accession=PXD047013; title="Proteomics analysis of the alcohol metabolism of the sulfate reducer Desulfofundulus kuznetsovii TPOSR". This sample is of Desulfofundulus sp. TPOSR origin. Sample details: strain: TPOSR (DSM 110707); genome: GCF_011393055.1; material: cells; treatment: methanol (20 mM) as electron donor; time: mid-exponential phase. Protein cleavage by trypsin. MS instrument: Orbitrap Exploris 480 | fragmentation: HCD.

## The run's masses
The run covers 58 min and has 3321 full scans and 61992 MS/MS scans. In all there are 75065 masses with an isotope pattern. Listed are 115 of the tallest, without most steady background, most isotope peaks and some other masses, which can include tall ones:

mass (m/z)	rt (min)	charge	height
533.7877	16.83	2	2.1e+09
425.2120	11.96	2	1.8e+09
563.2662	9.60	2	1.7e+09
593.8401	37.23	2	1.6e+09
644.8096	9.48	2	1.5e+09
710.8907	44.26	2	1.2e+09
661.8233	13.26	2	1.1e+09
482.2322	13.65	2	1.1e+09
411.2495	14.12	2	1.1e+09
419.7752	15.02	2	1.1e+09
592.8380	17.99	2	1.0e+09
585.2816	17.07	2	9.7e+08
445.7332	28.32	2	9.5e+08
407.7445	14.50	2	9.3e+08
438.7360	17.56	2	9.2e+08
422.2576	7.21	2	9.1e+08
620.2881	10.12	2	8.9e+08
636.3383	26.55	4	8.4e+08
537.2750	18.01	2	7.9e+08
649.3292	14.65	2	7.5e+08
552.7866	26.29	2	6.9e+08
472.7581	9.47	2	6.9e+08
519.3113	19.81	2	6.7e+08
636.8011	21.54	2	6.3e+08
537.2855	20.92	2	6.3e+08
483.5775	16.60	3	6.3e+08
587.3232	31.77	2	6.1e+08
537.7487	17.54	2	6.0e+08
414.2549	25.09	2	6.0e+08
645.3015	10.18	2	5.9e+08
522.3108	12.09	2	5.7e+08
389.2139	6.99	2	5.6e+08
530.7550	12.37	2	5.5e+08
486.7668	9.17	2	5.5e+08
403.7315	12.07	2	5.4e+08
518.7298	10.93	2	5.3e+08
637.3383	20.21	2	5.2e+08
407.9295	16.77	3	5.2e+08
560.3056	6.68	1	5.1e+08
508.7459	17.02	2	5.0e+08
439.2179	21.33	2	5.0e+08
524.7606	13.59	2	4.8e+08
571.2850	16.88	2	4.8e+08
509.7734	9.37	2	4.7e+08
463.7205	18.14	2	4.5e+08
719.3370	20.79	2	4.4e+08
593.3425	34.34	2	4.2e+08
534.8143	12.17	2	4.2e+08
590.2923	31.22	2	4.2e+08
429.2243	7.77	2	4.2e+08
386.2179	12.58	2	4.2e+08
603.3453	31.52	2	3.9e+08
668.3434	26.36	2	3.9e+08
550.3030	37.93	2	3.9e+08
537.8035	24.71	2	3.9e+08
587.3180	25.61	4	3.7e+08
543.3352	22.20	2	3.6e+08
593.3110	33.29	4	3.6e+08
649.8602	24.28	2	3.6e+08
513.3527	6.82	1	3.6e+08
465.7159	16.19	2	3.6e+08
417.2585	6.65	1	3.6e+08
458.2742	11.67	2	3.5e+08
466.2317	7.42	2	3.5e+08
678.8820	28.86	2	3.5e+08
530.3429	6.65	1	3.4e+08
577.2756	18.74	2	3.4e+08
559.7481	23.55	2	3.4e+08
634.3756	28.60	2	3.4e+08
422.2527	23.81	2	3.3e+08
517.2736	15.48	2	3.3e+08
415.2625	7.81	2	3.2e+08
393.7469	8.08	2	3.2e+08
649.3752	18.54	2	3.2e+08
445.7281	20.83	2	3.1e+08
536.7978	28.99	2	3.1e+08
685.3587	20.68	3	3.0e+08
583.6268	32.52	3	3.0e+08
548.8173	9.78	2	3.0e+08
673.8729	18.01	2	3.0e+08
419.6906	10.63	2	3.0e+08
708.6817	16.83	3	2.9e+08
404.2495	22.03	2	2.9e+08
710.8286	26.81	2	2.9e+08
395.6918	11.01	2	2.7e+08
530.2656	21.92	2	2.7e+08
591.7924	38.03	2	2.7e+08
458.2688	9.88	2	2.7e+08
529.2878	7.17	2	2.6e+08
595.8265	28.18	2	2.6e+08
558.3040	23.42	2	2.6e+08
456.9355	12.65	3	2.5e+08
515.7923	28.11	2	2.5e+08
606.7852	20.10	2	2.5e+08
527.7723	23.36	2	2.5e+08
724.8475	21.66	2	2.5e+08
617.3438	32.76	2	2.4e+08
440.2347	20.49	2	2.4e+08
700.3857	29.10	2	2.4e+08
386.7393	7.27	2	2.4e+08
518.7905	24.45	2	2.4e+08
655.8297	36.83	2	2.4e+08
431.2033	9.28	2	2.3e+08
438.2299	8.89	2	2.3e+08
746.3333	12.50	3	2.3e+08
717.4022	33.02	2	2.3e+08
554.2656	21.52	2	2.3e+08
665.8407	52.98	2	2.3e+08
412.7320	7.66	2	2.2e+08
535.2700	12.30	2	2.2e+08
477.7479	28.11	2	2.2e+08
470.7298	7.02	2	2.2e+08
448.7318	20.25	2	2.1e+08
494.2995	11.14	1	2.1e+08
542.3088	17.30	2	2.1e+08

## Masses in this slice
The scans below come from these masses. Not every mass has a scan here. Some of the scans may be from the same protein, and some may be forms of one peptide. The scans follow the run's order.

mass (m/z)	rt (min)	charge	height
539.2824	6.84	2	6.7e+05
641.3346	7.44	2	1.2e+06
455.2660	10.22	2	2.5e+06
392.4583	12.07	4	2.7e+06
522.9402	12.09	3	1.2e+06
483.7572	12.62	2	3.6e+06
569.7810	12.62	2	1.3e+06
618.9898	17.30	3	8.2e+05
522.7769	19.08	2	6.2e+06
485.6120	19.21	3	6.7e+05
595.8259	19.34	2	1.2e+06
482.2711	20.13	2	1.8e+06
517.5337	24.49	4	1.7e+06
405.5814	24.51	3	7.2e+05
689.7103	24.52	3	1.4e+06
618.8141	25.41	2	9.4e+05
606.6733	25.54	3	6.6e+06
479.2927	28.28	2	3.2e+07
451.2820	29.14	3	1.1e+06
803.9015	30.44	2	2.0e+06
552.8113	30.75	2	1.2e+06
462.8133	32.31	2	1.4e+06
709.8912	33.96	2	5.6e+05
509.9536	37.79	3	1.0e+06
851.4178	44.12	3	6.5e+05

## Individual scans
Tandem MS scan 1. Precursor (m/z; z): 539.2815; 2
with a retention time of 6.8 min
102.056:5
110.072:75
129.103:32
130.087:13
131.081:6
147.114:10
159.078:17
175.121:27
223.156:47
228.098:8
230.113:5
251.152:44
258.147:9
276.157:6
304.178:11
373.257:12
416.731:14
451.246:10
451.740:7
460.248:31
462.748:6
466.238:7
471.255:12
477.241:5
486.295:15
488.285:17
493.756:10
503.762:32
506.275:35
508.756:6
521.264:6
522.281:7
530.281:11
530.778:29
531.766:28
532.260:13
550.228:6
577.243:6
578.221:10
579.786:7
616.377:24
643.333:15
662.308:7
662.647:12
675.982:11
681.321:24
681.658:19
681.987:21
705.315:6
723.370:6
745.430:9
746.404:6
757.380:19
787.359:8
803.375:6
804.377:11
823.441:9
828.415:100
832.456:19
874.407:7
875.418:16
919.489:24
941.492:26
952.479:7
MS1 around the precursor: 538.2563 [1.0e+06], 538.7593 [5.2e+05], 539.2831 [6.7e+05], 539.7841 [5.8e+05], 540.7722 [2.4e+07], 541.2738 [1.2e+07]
Top hit: ASSSEKDVVR
Reliability: 0.99
From: Glutamate 5-kinase (proB, A0A1M6FHX1, Desulfofundulus thermosubterraneus)
Fragment ions:
imm E	102.056
a2	131.081
b2	159.078
y1	175.121
b3-H2O	228.098
y3	373.257
y7^2	416.731
y8-H2O^2	451.246
y8^2	460.248
y4-NH3	471.255
y4	488.285
y9^2	503.762
p-H2O^2	530.281
y5	616.377
b7	705.315
y6	745.430
b8	804.377
y7	832.456
y8	919.489

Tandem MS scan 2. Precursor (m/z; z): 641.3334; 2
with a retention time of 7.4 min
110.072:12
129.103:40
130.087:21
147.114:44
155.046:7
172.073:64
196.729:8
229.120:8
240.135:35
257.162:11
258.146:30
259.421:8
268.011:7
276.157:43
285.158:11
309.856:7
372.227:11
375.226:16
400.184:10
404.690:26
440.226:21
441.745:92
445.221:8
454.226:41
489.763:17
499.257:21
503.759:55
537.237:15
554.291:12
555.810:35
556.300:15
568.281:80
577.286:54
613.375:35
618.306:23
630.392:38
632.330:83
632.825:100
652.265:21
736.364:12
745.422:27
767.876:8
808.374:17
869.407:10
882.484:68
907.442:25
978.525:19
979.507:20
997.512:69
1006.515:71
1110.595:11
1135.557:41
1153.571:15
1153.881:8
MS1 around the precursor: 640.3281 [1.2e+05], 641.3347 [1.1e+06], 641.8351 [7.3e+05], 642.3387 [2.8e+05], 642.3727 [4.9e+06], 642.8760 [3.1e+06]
Top hit: GNIDHDRVVEK
Reliability: 0.99
From: Predicted Zn-dependent peptidase (SAMN02745219_00318, A0A1M6B6A6, Desulfofundulus thermosubterraneus)
Fragment ions:
imm H	110.072
y1-H2O	129.103
y1-NH3	130.087
y1	147.114
b2-NH3	155.046
b2	172.073
int. ID	229.120
a3	257.162
y2-H2O	258.146
y2	276.157
b3	285.158
y3	375.226
b4	400.184
b7^2	404.690
y7^2	441.745
b8-H2O^2	445.221
b8^2	454.226
y8^2	499.257
b9^2	503.759
b5	537.237
y9^2	555.810
b10^2	568.281
y5-NH3	613.375
y5	630.392
p-H2O^2	632.330
p-NH3^2	632.825
b6	652.265
y6	745.422
b7	808.374
y7	882.484
b8	907.442
y8-H2O	979.507
y8	997.512
b9	1006.515
y9	1110.595
b10	1135.557

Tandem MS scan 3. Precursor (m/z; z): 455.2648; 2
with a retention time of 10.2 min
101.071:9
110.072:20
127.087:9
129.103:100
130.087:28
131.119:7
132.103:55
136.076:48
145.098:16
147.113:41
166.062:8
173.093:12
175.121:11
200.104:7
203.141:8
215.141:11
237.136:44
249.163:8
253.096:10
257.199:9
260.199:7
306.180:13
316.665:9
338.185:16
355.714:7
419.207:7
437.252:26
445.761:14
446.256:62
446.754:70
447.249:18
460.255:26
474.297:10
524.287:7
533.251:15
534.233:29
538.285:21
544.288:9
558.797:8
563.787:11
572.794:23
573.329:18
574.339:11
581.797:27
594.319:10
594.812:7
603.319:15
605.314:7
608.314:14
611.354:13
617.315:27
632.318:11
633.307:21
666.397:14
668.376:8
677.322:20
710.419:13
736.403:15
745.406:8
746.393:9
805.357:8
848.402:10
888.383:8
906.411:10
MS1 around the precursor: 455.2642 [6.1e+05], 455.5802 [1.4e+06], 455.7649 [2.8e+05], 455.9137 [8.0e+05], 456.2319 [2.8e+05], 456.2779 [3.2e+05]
Top hit: QAVHDVLK
Reliability: 0.99
From: UPF0122 protein GFC01_07965 (GFC01_07965, A0A6N7ISY2, Desulfofundulus thermobenzoicus)
Fragment ions:
a1	101.071
imm H	110.072
y1-H2O	129.103
y1-NH3	130.087
y1	147.113
b2	200.104
y2	260.199
y5^2	306.180
b6-H2O^2	316.665
y6^2	355.714
b4-NH3	419.207
p-H2O^2	446.256
p-NH3^2	446.754
y4	474.297
b5-H2O	533.251
b5-NH3	534.233
y5-NH3	594.319
y5	611.354
b6-H2O	632.318
b6-NH3	633.307
y6	710.419
b7-H2O	745.406
b7-NH3	746.393

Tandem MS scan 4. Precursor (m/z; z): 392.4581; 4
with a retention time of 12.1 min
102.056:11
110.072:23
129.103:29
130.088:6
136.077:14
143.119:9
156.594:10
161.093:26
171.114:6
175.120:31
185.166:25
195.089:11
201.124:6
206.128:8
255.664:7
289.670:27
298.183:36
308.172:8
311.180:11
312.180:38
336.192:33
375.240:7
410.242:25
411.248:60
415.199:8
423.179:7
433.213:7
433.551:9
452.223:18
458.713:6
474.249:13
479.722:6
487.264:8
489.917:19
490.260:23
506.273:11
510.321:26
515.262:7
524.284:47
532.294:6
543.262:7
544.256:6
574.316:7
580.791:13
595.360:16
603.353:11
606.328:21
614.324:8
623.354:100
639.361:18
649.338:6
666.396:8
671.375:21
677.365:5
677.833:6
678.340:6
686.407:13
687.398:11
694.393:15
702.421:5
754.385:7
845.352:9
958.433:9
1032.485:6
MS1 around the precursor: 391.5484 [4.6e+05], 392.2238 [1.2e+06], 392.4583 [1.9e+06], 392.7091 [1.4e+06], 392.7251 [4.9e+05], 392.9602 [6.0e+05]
Top hit: VLGHKDYDEVVHR
Reliability: 0.99
From: Glutamate 5-kinase (proB, A0A1M6FHX1, Desulfofundulus thermosubterraneus)
Fragment ions:
imm E	102.056
imm H	110.072
imm Y	136.077
y2^2	156.594
y1	175.120
a2	185.166
y3^2	206.128
y4^2	255.664
int. LGH	308.172
y5-H2O^2	311.180
y2	312.180
y3	411.248
y10^3	433.213
y10^3 iso1	433.551
y11^3	452.223
y12^3	489.917
y4	510.321
int. HKDY	544.256
y9^2	580.791
y5	639.361
y11^2	677.833
y11^2 iso1	678.340
y6	754.385
y8	1032.485

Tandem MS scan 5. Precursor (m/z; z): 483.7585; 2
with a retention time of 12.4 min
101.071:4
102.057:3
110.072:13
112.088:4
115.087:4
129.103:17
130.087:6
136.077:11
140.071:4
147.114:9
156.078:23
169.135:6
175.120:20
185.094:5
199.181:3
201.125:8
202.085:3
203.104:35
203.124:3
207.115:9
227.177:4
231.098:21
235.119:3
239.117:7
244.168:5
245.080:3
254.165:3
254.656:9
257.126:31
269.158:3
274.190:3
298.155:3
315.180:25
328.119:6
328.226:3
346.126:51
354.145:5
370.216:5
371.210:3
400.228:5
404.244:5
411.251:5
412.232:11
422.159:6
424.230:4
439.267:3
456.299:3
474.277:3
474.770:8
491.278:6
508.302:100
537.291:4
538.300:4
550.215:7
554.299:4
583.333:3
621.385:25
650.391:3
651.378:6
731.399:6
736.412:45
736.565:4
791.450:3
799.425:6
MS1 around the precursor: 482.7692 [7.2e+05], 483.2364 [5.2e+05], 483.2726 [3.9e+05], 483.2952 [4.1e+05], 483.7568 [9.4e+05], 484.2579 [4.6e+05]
Top hit: TEDIPHVR
Reliability: 0.99
From: Predicted Zn-dependent peptidase (SAMN02745219_00318, A0A1M6B6A6, Desulfofundulus thermosubterraneus)
Fragment ions:
imm E	102.057
imm H	110.072
imm R-NH3	112.088
y1	175.120
a2	203.104
b2	231.098
int. PH	235.119
int. ED	245.080
y4^2	254.656
y2	274.190
b3-H2O	328.119
b3	346.126
y3	411.251
y7-H2O^2	424.230
y4-NH3	491.278
y4	508.302
y5	621.385
y6	736.412

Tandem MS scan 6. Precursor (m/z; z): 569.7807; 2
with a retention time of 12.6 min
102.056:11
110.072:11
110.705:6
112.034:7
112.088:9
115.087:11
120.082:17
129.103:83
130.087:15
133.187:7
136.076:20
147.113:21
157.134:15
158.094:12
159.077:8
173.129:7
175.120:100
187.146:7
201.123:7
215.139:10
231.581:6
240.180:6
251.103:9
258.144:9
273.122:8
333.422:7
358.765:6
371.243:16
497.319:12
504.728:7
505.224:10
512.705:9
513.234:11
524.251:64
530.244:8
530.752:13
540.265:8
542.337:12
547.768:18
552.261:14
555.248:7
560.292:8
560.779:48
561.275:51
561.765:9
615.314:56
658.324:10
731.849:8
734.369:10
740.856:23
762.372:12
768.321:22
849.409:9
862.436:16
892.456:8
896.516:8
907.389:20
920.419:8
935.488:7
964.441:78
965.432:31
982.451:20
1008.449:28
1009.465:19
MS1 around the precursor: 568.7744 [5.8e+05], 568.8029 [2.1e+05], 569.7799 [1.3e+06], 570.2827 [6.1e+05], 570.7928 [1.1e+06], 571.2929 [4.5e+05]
Top hit: LTREDFSDR
Reliability: 0.99
From: Glutamate 5-kinase (proB, A0A1M6FHX1, Desulfofundulus thermosubterraneus)
Fragment ions:
imm E	102.056
imm R-NH3	112.088
imm F	120.082
y1-NH3	158.094
y1	175.120
a2	187.146
b2	215.139
y2-NH3	273.122
b3	371.243
y8-NH3^2	504.728
y8^2	513.234
y4	524.251
p-H2O^2	560.779
p-NH3^2	561.275
b5	615.314
b6	762.372
y6	768.321
b7	849.409
y7-NH3	907.389
b8	964.441
y8-NH3	1008.449

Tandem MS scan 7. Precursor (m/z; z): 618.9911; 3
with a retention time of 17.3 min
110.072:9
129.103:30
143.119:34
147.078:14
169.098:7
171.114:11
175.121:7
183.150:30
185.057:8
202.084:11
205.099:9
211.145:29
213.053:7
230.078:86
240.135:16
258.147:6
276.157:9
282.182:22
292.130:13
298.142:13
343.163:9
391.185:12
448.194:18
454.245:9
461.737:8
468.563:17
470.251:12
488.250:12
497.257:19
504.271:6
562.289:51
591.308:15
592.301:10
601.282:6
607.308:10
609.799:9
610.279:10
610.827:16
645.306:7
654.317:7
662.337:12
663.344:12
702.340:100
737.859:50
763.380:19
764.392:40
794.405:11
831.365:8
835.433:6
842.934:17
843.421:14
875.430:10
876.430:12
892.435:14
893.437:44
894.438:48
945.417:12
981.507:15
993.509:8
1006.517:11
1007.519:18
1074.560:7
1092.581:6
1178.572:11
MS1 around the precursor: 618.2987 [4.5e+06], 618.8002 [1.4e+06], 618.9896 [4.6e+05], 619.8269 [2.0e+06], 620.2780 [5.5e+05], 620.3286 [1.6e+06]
Top hit: AVPLAPQEEEALHHSAR
Reliability: 0.99
From: L-lactate dehydrogenase (ldh, A0A1M6E636, Desulfofundulus thermosubterraneus)
Fragment ions:
imm H	110.072
a2	143.119
b2	171.114
y1	175.121
int. PLA	282.182
y4	470.251
y15^3	562.289
y5	607.308
y11-NH3^2	645.306
y12^2	702.340
y13^2	737.859
y14^2	794.405
y15^2	842.934
y10	1178.572

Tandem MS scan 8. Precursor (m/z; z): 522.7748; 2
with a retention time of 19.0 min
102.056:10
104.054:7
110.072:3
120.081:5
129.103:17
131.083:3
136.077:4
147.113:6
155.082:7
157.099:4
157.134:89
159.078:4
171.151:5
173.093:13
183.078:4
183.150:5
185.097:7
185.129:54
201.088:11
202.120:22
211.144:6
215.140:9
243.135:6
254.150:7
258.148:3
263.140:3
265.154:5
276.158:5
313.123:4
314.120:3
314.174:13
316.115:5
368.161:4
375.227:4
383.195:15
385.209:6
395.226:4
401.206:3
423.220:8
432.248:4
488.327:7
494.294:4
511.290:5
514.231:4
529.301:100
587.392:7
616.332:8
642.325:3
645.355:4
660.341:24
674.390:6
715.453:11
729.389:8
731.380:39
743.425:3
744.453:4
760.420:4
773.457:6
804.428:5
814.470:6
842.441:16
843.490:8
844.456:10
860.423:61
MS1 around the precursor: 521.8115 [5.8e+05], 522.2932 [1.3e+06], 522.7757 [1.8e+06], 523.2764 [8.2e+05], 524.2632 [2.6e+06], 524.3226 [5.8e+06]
Top hit: ALEAMPGVEK
Reliability: 0.99
From: 3-deoxy-D-arabinoheptulosonate-7-phosphate synthase (SAMN02745219_02016, A0A1M6HH23, Desulfofundulus thermosubterraneus)
Fragment ions:
imm E	102.056
imm M	104.054
y1-H2O	129.103
y1	147.113
int. PG	155.082
int. GV	157.099
a2	157.134
int. EA-CO	173.093
int. EA-H2O	183.078
b2	185.129
int. EA	201.088
int. LE-CO	215.140
int. LE	243.135
int. PGV	254.150
y2-H2O	258.148
y5^2	265.154
y2	276.158
b3	314.174
y3	375.227
int. PGVE	383.195
b4	385.209
y4	432.248
y5-H2O	511.290
y5	529.301
y6-H2O	642.325
y6	660.341
y7	731.380
y8	860.423

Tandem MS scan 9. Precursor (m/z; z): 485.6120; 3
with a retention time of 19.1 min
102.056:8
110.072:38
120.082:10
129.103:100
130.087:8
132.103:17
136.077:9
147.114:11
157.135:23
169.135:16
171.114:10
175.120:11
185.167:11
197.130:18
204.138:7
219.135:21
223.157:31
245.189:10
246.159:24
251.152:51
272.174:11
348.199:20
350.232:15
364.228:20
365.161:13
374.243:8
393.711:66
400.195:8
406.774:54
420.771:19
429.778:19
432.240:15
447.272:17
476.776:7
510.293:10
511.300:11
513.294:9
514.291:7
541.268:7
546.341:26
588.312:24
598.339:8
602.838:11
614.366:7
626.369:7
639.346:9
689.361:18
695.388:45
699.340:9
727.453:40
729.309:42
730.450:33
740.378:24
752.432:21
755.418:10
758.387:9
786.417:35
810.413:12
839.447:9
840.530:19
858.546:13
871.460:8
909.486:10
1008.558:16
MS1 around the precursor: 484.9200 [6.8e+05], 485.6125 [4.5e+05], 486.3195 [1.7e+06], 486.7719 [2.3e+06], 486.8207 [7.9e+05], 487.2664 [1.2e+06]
Top hit: HLPVVVDPSHGIGK
Reliability: 0.99
From: 3-deoxy-D-arabinoheptulosonate-7-phosphate synthase (SAMN02745219_02016, A0A1M6HH23, Desulfofundulus thermosubterraneus)
Fragment ions:
imm H	110.072
y1-H2O	129.103
y1-NH3	130.087
y1	147.114
y2	204.138
a2	223.157
b2	251.152
b3	348.199
y4	374.243
b4	447.272
int. PVVVD	510.293
y5	511.300
b5	546.341
y6	598.339
y12^2	602.838
y7	695.388
y8	810.413
y9	909.486
y10	1008.558

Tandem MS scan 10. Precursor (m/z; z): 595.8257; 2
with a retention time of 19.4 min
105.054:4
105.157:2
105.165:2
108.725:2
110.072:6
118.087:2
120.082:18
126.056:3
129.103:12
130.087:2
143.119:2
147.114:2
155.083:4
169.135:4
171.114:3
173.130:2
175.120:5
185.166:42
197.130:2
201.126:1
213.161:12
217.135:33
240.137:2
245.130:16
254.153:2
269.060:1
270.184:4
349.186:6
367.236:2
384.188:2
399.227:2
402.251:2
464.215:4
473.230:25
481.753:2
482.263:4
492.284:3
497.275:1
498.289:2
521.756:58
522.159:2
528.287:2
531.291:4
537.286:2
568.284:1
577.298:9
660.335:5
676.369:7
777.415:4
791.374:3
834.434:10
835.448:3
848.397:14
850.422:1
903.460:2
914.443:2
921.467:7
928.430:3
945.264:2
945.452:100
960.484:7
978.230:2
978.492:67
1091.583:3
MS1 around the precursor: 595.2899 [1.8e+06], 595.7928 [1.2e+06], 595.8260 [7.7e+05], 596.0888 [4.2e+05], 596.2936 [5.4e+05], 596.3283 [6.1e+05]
Top hit: VIGSGTVLDSSR
Reliability: 0.99
From: L-lactate dehydrogenase (ldh, A0A1M6E636, Desulfofundulus thermosubterraneus)
Fragment ions:
y1	175.120
a2	185.166
b2	213.161
y2-NH3	245.130
b3	270.184
y3	349.186
y4	464.215
b6-H2O	497.275
y11-H2O^2	537.286
y5	577.298
y6	676.369
y7	777.415
y8	834.434
y9-H2O	903.460
y9	921.467
y10-H2O	960.484
y10	978.492
y11	1091.583

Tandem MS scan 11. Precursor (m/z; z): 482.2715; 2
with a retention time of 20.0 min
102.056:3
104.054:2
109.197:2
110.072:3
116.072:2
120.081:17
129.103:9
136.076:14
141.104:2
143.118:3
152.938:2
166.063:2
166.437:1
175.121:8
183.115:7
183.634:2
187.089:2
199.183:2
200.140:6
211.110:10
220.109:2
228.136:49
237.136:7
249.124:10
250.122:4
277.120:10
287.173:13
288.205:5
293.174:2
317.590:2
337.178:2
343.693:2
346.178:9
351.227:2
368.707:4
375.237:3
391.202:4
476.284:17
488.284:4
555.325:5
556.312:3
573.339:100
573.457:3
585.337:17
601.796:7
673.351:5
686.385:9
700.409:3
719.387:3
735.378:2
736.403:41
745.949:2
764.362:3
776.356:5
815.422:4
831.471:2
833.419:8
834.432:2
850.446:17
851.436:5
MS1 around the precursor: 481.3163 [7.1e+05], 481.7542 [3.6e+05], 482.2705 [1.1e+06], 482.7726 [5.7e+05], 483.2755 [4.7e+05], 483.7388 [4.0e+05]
Top hit: LNYPTSIR
Reliability: 0.99
From: Methyl-viologen-reducing hydrogenase, delta subunit (SAMN02745219_00918, A0A1M6DI77, Desulfofundulus thermosubterraneus)
Fragment ions:
imm Y	136.076
y1	175.121
a2	200.140
b2-NH3	211.110
b2	228.136
y5^2	287.173
y2	288.205
y6^2	368.707
y3	375.237
b3	391.202
y4	476.284
y5-H2O	555.325
y5-NH3	556.312
y5	573.339
y6	736.403
y7-NH3	833.419
y7	850.446

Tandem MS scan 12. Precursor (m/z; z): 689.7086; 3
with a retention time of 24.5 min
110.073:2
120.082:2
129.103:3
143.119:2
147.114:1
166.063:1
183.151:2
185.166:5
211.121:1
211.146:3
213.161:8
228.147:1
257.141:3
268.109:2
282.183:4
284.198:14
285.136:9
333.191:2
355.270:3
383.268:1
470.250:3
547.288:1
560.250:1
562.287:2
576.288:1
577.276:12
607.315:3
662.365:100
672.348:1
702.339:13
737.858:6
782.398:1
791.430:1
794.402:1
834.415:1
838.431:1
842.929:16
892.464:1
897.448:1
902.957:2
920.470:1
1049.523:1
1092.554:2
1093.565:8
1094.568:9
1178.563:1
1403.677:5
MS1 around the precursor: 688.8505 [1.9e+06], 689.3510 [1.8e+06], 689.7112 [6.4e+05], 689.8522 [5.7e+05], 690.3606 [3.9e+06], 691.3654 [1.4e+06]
Against scan 7, this peptide measures about 212.15 Da heavier. Recurring here: scan 7's y4, y5, y10, y12^2, y13^2, y14^2 and y15^2. Shifted by that mass: scan 7's b2 to 383.268 (b4 here).
Top hit: VLAVPLAPQEEEALHHSAR
Reliability: 0.99
From: L-lactate dehydrogenase (ldh, A0A1M6E636, Desulfofundulus thermosubterraneus)
Fragment ions:
imm H	110.073
a2	185.166
b2	213.161
y2-H2O	228.147
int. PLA	282.183
b3	284.198
y3	333.191
a4	355.270
b4	383.268
y4	470.250
y5	607.315
y12^2	702.339
y13^2	737.858
y7	791.430
y14^2	794.402
y15-NH3^2	834.415
y15^2	842.929
y16^2	892.464
y8	920.470
y9	1049.523
y10	1178.563
y12	1403.677

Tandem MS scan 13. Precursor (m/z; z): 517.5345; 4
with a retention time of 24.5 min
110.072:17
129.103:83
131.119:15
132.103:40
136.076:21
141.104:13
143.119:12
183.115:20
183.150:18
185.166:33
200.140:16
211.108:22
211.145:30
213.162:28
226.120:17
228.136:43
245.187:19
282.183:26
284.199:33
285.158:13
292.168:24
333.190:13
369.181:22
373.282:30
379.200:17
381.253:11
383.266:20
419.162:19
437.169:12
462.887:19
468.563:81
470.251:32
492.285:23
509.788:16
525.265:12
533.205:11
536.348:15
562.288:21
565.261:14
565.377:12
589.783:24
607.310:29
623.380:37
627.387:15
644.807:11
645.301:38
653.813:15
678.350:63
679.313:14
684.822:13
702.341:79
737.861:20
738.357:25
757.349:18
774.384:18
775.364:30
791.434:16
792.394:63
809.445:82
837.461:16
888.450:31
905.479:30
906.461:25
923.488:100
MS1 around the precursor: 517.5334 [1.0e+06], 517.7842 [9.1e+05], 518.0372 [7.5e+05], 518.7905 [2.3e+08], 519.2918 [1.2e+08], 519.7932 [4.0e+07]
The same neutral mass as scan 12, in a different charge state and at about the same time. The peaks in common include that scan's b3, b4, y3, y4, y5, y7, y12^2 and y13^2.
Top hit: VLAVPLAPQEEEALHHSAR
Reliability: 0.98
From: L-lactate dehydrogenase (ldh, A0A1M6E636, Desulfofundulus thermosubterraneus)
Fragment ions:
imm H	110.072
a2	185.166
b2	213.162
int. PLA	282.183
b3	284.199
y3	333.190
int. LAVP	381.253
b4	383.266
y12^3	468.563
y4	470.251
y9^2	525.265
y15^3	562.288
y10^2	589.783
y5	607.310
y11-H2O^2	644.807
y11-NH3^2	645.301
y11^2	653.813
y12^2	702.341
y13^2	737.861
y13^2 iso1	738.357
y7	791.434

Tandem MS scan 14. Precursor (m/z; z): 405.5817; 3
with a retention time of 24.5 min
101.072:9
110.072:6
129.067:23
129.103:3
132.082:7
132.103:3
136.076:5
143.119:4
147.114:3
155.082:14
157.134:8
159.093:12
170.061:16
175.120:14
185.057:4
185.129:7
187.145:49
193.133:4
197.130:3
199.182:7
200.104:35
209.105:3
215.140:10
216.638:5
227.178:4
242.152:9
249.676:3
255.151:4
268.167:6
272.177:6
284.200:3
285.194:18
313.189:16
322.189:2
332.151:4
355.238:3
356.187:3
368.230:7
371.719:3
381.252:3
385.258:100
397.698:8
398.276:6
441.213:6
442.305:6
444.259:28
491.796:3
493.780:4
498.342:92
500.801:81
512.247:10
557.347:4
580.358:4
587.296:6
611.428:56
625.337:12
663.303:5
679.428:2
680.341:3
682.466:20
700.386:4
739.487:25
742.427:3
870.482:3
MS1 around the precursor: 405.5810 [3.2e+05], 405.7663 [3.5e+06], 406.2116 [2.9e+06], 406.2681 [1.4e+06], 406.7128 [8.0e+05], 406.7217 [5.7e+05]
Top hit: TIIGIIGDRTR
Reliability: 0.99
From: 3-deoxy-D-arabinoheptulosonate-7-phosphate synthase (SAMN02745219_02016, A0A1M6HH23, Desulfofundulus thermosubterraneus)
Fragment ions:
y1	175.120
a2	187.145
b2-H2O	197.130
b2	215.140
y3^2	216.638
int. IIG	284.200
y8^2	444.259
y9-H2O^2	491.796
y9^2	500.801
y10^2	557.347
y5-NH3	587.296
y8-NH3	870.482

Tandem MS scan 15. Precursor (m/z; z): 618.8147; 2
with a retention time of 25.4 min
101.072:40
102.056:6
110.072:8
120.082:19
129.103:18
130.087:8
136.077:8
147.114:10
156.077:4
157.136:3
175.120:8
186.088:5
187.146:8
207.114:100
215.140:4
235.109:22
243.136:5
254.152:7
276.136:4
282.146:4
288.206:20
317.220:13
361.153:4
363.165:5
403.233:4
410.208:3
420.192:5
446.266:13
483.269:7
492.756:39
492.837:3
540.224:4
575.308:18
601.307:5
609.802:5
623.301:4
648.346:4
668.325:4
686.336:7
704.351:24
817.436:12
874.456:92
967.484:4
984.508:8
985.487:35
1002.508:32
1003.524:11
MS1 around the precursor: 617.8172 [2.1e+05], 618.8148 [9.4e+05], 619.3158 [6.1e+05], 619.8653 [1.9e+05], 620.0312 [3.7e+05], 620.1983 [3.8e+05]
Top hit: SFQGLEEEGLK
Reliability: 0.99
From: 3-deoxy-D-arabinoheptulosonate-7-phosphate synthase (SAMN02745219_02016, A0A1M6HH23, Desulfofundulus thermosubterraneus)
Fragment ions:
imm Q	101.072
imm E	102.056
imm F	120.082
y1-H2O	129.103
y1-NH3	130.087
y1	147.114
int. QG	186.088
a2	207.114
int. LE-CO	215.140
b2	235.109
int. LE	243.136
int. FQ	276.136
y3	317.220
b3	363.165
b4	420.192
y4	446.266
y9-H2O^2	492.756
y5	575.308
p-H2O^2	609.802
y6-H2O	686.336
y6	704.351
y7	817.436
y8	874.456
y9-H2O	984.508
y9-NH3	985.487
y9	1002.508

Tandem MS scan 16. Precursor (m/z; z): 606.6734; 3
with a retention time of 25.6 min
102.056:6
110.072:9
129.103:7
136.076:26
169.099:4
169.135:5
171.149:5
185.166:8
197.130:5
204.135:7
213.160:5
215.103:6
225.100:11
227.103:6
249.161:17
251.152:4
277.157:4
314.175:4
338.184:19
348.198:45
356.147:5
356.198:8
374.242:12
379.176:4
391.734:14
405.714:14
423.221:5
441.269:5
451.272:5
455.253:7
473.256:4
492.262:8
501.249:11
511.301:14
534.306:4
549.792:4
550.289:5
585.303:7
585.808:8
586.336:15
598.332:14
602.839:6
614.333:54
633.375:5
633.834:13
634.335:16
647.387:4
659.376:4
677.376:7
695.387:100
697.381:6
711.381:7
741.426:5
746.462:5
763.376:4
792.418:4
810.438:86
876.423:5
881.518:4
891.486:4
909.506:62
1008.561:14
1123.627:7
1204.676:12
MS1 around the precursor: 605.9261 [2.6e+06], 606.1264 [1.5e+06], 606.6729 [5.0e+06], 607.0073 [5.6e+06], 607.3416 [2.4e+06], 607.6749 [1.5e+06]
Against scan 9, the neutral mass is about 363.18 Da heavier. Recurring here: scan 9's y2, y4, y5, y6, y7, y10 and y12^2. Shifted by that mass: scan 9's b2 to 614.333 (b5 here), b3 to 711.381 (b6 here).
Top hit: YLSHLPVVVDPSHGIGK
Reliability: 0.99
From: 3-deoxy-D-arabinoheptulosonate-7-phosphate synthase (SAMN02745219_02016, A0A1M6HH23, Desulfofundulus thermosubterraneus)
Fragment ions:
imm H	110.072
y1-H2O	129.103
imm Y	136.076
int. PV-CO	169.135
int. PV	197.130
y2	204.135
int. VD	215.103
int. SH	225.100
a2	249.161
int. HL	251.152
b2	277.157
int. VVD	314.175
int. LSH	338.184
y7^2	348.198
b6^2	356.198
y4	374.242
int. PSHG	379.176
y8^2	405.714
int. LSHL	451.272
y9^2	455.253
a4	473.256
int. PSHGI	492.262
b4	501.249
y5	511.301
a5	586.336
y6	598.332
y12^2	602.839
b5	614.333
y13^2	659.376
y7-H2O	677.376
y7	695.387
b6	711.381
y8-H2O	792.418
y9-H2O	891.486
p^2	909.506
y10	1008.561
b10	1123.627
y12	1204.676

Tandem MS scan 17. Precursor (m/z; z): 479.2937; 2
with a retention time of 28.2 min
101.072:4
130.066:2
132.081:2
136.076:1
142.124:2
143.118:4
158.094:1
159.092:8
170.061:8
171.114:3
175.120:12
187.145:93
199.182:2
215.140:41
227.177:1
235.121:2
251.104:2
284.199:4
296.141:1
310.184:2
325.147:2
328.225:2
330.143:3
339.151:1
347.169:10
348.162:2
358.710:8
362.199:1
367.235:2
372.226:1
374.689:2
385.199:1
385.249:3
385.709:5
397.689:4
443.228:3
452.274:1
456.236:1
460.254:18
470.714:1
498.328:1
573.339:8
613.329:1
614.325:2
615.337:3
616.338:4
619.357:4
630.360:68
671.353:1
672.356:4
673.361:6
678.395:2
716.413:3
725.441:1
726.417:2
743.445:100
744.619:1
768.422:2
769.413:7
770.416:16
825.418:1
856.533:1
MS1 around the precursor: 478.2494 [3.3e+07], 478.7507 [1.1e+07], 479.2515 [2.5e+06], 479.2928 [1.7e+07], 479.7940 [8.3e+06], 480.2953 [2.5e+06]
Relative to scan 14, the neutral mass is about 257.15 Da lighter. Recurring here: scan 14's b2 and y1. Moved by the same mass, divided by the ion's charge: scan 14's y9^2 to 372.226 (y7^2 here).
Top hit: TIIGIIGDR
Reliability: 0.99
From: 3-deoxy-D-arabinoheptulosonate-7-phosphate synthase (SAMN02745219_02016, A0A1M6HH23, Desulfofundulus thermosubterraneus)
Fragment ions:
int. IG-CO	143.118
y1-NH3	158.094
int. IG	171.114
y1	175.120
a2	187.145
int. II-CO	199.182
b2	215.140
int. II	227.177
int. IIG	284.199
b3	328.225
y3-NH3	330.143
y3	347.169
b4-H2O	367.235
y7^2	372.226
b4	385.249
y4-NH3	443.228
y4	460.254
b5	498.328
y5	573.339
y6-NH3	613.329
y6	630.360
y7-H2O	725.441
y7-NH3	726.417
y7	743.445
y8	856.533

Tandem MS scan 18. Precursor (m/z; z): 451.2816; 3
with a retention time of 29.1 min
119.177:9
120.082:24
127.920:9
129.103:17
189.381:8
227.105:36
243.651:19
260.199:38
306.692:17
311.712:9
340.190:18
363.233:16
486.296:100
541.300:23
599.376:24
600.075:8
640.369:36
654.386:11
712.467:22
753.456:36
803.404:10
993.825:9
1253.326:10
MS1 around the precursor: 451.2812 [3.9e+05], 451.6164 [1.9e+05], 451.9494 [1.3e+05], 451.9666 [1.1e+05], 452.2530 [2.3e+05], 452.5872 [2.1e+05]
Top hit: SPDKIVLLPEIK
Reliability: 0.90
From: Quinolinate synthase (nadA, A0A1M6DZT5, Desulfofundulus thermosubterraneus)
Fragment ions:
y1-H2O	129.103
int. PE	227.105
y4^2	243.651
y2	260.199
int. LPE	340.190
y4	486.296
b5	541.300
y5	599.376
b6	640.369
y6	712.467
b7	753.456

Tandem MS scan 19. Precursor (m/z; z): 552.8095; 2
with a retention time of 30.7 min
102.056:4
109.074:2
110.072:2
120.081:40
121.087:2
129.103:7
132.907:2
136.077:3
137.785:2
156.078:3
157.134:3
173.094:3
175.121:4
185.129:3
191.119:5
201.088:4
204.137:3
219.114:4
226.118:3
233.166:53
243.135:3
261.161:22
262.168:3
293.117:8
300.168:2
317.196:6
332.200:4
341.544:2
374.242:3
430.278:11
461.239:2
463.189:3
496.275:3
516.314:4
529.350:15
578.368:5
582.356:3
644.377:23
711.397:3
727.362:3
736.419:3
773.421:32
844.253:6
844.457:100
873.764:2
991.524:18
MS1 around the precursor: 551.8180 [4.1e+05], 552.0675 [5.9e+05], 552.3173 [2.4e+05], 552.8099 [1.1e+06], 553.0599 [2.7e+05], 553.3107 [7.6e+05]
Top hit: LFAEDVLAAR
Reliability: 0.99
From: Quinolinate synthase (nadA, A0A1M6DZT5, Desulfofundulus thermosubterraneus)
Fragment ions:
imm E	102.056
imm F	120.081
int. LA-CO	157.134
int. AE-CO	173.094
y1	175.121
int. LA	185.129
int. FA-CO	191.119
int. AE	201.088
int. FA	219.114
a2	233.166
b2	261.161
y3-NH3	300.168
y3	317.196
b3	332.200
y4	430.278
b4	461.239
int. FAED	463.189
y9^2	496.275
y5	529.350
y6	644.377
y7	773.421
y8	844.457
y9	991.524

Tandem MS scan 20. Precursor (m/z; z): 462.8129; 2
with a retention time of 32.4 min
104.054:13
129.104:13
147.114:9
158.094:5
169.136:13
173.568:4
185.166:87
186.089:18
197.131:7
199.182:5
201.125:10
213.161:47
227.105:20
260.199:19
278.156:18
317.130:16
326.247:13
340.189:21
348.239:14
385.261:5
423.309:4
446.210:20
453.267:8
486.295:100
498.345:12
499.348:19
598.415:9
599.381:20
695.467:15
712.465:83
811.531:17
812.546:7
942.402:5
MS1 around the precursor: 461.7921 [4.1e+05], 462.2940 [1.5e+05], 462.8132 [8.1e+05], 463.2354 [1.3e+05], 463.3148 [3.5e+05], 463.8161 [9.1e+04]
Against scan 18, the neutral mass is about 427.21 Da lighter. The peaks in common include scan 18's y2, y4, y5 and y6. Shifted by that mass: scan 18's b6 to 213.161 (b2 here), b7 to 326.247 (b3 here).
Top hit: IVLLPEIK
Reliability: 0.99
From: Quinolinate synthase (nadA, A0A1M6DZT5, Desulfofundulus thermosubterraneus)
Fragment ions:
y1-H2O	129.104
y1	147.114
a2	185.166
b2	213.161
int. PE	227.105
y2	260.199
b3	326.247
int. LPE	340.189
y4	486.295
y5	599.381
y6	712.465
y7	811.531

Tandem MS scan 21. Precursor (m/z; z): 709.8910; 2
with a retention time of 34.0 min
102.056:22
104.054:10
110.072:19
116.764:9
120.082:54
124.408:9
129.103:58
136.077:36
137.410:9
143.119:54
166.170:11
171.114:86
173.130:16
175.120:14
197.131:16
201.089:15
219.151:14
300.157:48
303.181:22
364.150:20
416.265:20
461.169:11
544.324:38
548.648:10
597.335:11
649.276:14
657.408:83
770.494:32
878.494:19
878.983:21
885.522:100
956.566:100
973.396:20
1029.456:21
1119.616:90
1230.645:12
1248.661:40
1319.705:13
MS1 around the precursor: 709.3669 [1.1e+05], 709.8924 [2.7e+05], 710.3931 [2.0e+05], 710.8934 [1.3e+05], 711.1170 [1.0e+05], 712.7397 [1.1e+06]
Top hit: VAEYADILQIGAR
Reliability: 0.99
From: 3-deoxy-D-arabinoheptulosonate-7-phosphate synthase (SAMN02745219_02016, A0A1M6HH23, Desulfofundulus thermosubterraneus)
Fragment ions:
imm E	102.056
imm Y	136.077
a2	143.119
b2	171.114
y1	175.120
int. AE	201.089
b3	300.157
y3	303.181
int. AEY	364.150
y4	416.265
y5	544.324
y6	657.408
y7	770.494
y8	885.522
y9	956.566
y10	1119.616
y11-H2O	1230.645
y11	1248.661
y12	1319.705

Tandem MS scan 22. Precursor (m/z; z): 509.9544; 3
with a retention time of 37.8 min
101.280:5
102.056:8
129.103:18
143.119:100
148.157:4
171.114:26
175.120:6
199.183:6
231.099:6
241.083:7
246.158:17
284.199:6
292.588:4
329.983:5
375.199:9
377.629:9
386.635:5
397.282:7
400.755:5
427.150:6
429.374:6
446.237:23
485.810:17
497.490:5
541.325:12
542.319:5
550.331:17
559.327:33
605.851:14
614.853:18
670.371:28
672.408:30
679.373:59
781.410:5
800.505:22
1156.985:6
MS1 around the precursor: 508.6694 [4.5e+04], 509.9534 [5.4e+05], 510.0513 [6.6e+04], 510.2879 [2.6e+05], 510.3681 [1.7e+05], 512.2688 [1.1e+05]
Top hit: GLEEEGLKLLAEAR
Reliability: 0.99
From: 3-deoxy-D-arabinoheptulosonate-7-phosphate synthase (SAMN02745219_02016, A0A1M6HH23, Desulfofundulus thermosubterraneus)
Fragment ions:
imm E	102.056
a2	143.119
b2	171.114
y1	175.120
y2	246.158
y3	375.199
y7^2	400.755
y4	446.237
y9^2	485.810
y10-H2O^2	541.325
y10^2	550.331
y5	559.327
y11-H2O^2	605.851
y11^2	614.853
y12-H2O^2	670.371
y6	672.408
y12^2	679.373
y7	800.505

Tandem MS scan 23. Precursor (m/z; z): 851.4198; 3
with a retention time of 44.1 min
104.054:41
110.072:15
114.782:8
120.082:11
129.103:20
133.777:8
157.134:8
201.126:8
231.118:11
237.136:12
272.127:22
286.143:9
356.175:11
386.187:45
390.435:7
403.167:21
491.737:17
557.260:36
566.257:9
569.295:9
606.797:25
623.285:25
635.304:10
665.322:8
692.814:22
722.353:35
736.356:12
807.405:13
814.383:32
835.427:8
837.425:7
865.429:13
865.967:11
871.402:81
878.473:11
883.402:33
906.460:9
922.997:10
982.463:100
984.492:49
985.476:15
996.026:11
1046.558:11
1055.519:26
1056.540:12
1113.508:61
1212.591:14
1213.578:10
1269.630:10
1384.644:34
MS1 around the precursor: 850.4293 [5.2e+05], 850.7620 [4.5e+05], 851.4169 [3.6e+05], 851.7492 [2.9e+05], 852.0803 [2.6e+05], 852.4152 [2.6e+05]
Top hit: AFHPEDSVVMVGDLAIGGEEIHVM
Reliability: 0.99
From: 3-deoxy-D-arabinoheptulosonate-7-phosphate synthase (SAMN02745219_02016, A0A1M6HH23, Desulfofundulus thermosubterraneus)
Fragment ions:
imm M	104.054
imm H	110.072
imm F	120.082
y2-H2O	231.118
int. HV	237.136
int. VGD	272.127
int. GDL	286.143
b3	356.175
y3	386.187
int. MVGD	403.167
b9^2	491.737
b10^2	557.260
b11^2	606.797
b12^2	635.304
b13^2	692.814
y7	814.383
y16^2	835.427
y8	871.402
b8	883.402
b9	982.463
y9	984.492
y10	1055.519
b10	1113.508
b11	1212.591
b13	1384.644

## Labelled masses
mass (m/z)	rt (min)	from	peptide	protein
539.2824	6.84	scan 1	ASSSEKDVVR	proB
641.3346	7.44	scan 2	GNIDHDRVVEK	Predicted Zn-dependent peptidase (A0A1M6B6A6)
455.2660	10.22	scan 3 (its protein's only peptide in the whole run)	QAVHDVLK	UPF0122 protein GFC01_07965 (A0A6N7ISY2) (rests on one peptide)
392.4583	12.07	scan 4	VLGHKDYDEVVHR	proB
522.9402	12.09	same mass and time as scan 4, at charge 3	VLGHKDYDEVVHR	proB
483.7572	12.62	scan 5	TEDIPHVR	Predicted Zn-dependent peptidase (A0A1M6B6A6)
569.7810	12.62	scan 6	LTREDFSDR	proB
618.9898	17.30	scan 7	AVPLAPQEEEALHHSAR	ldh
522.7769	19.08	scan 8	ALEAMPGVEK	3-deoxy-D-arabinoheptulosonate-7-phosphate synthase (A0A1M6HH23)
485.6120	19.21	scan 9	HLPVVVDPSHGIGK	3-deoxy-D-arabinoheptulosonate-7-phosphate synthase (A0A1M6HH23)
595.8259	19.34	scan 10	VIGSGTVLDSSR	ldh
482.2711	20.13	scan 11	LNYPTSIR	Methyl-viologen-reducing hydrogenase, delta subunit (A0A1M6DI77)
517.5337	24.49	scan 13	VLAVPLAPQEEEALHHSAR	ldh
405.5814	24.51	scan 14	TIIGIIGDRTR	3-deoxy-D-arabinoheptulosonate-7-phosphate synthase (A0A1M6HH23)
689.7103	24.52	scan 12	VLAVPLAPQEEEALHHSAR	ldh
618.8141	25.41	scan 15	SFQGLEEEGLK	3-deoxy-D-arabinoheptulosonate-7-phosphate synthase (A0A1M6HH23)
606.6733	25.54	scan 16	YLSHLPVVVDPSHGIGK	3-deoxy-D-arabinoheptulosonate-7-phosphate synthase (A0A1M6HH23)
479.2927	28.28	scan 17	TIIGIIGDR	3-deoxy-D-arabinoheptulosonate-7-phosphate synthase (A0A1M6HH23)
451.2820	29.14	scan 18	SPDKIVLLPEIK	nadA
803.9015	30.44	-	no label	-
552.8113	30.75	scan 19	LFAEDVLAAR	nadA
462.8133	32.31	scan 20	IVLLPEIK	nadA
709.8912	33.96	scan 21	VAEYADILQIGAR	3-deoxy-D-arabinoheptulosonate-7-phosphate synthase (A0A1M6HH23)
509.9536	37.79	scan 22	GLEEEGLKLLAEAR	3-deoxy-D-arabinoheptulosonate-7-phosphate synthase (A0A1M6HH23)
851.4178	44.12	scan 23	AFHPEDSVVMVGDLAIGGEEIHVM	3-deoxy-D-arabinoheptulosonate-7-phosphate synthase (A0A1M6HH23)

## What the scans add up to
- Scans 1, 4 and 6: 3 peptides of Glutamate 5-kinase (proB, A0A1M6FHX1, Desulfofundulus thermosubterraneus). These scans cover residues 109-117, 240-249 and 355-367 of its 374 residues.
- Scans 2 and 5: 2 peptides of Predicted Zn-dependent peptidase (SAMN02745219_00318, A0A1M6B6A6, Desulfofundulus thermosubterraneus). These scans cover residues 15-22 and 190-200 of its 421 residues.
- Scans 7, 10, 12 and 13: 3 peptides of L-lactate dehydrogenase (ldh, A0A1M6E636, Desulfofundulus thermosubterraneus). These scans cover residues 143-154 and 285-303 of its 315 residues.
- Scans 8, 9, 14, 15, 16, 17, 21, 22 and 23: 9 peptides of 3-deoxy-D-arabinoheptulosonate-7-phosphate synthase (SAMN02745219_02016, A0A1M6HH23, Desulfofundulus thermosubterraneus). These scans cover residues 37-47, 52-61, 75-98, 138-154, 174-186 and 260-276 of its 344 residues.
- Scans 18, 19 and 20: 3 peptides of Quinolinate synthase (nadA, A0A1M6DZT5, Desulfofundulus thermosubterraneus). These scans cover residues 76-87 and 182-191 of its 307 residues.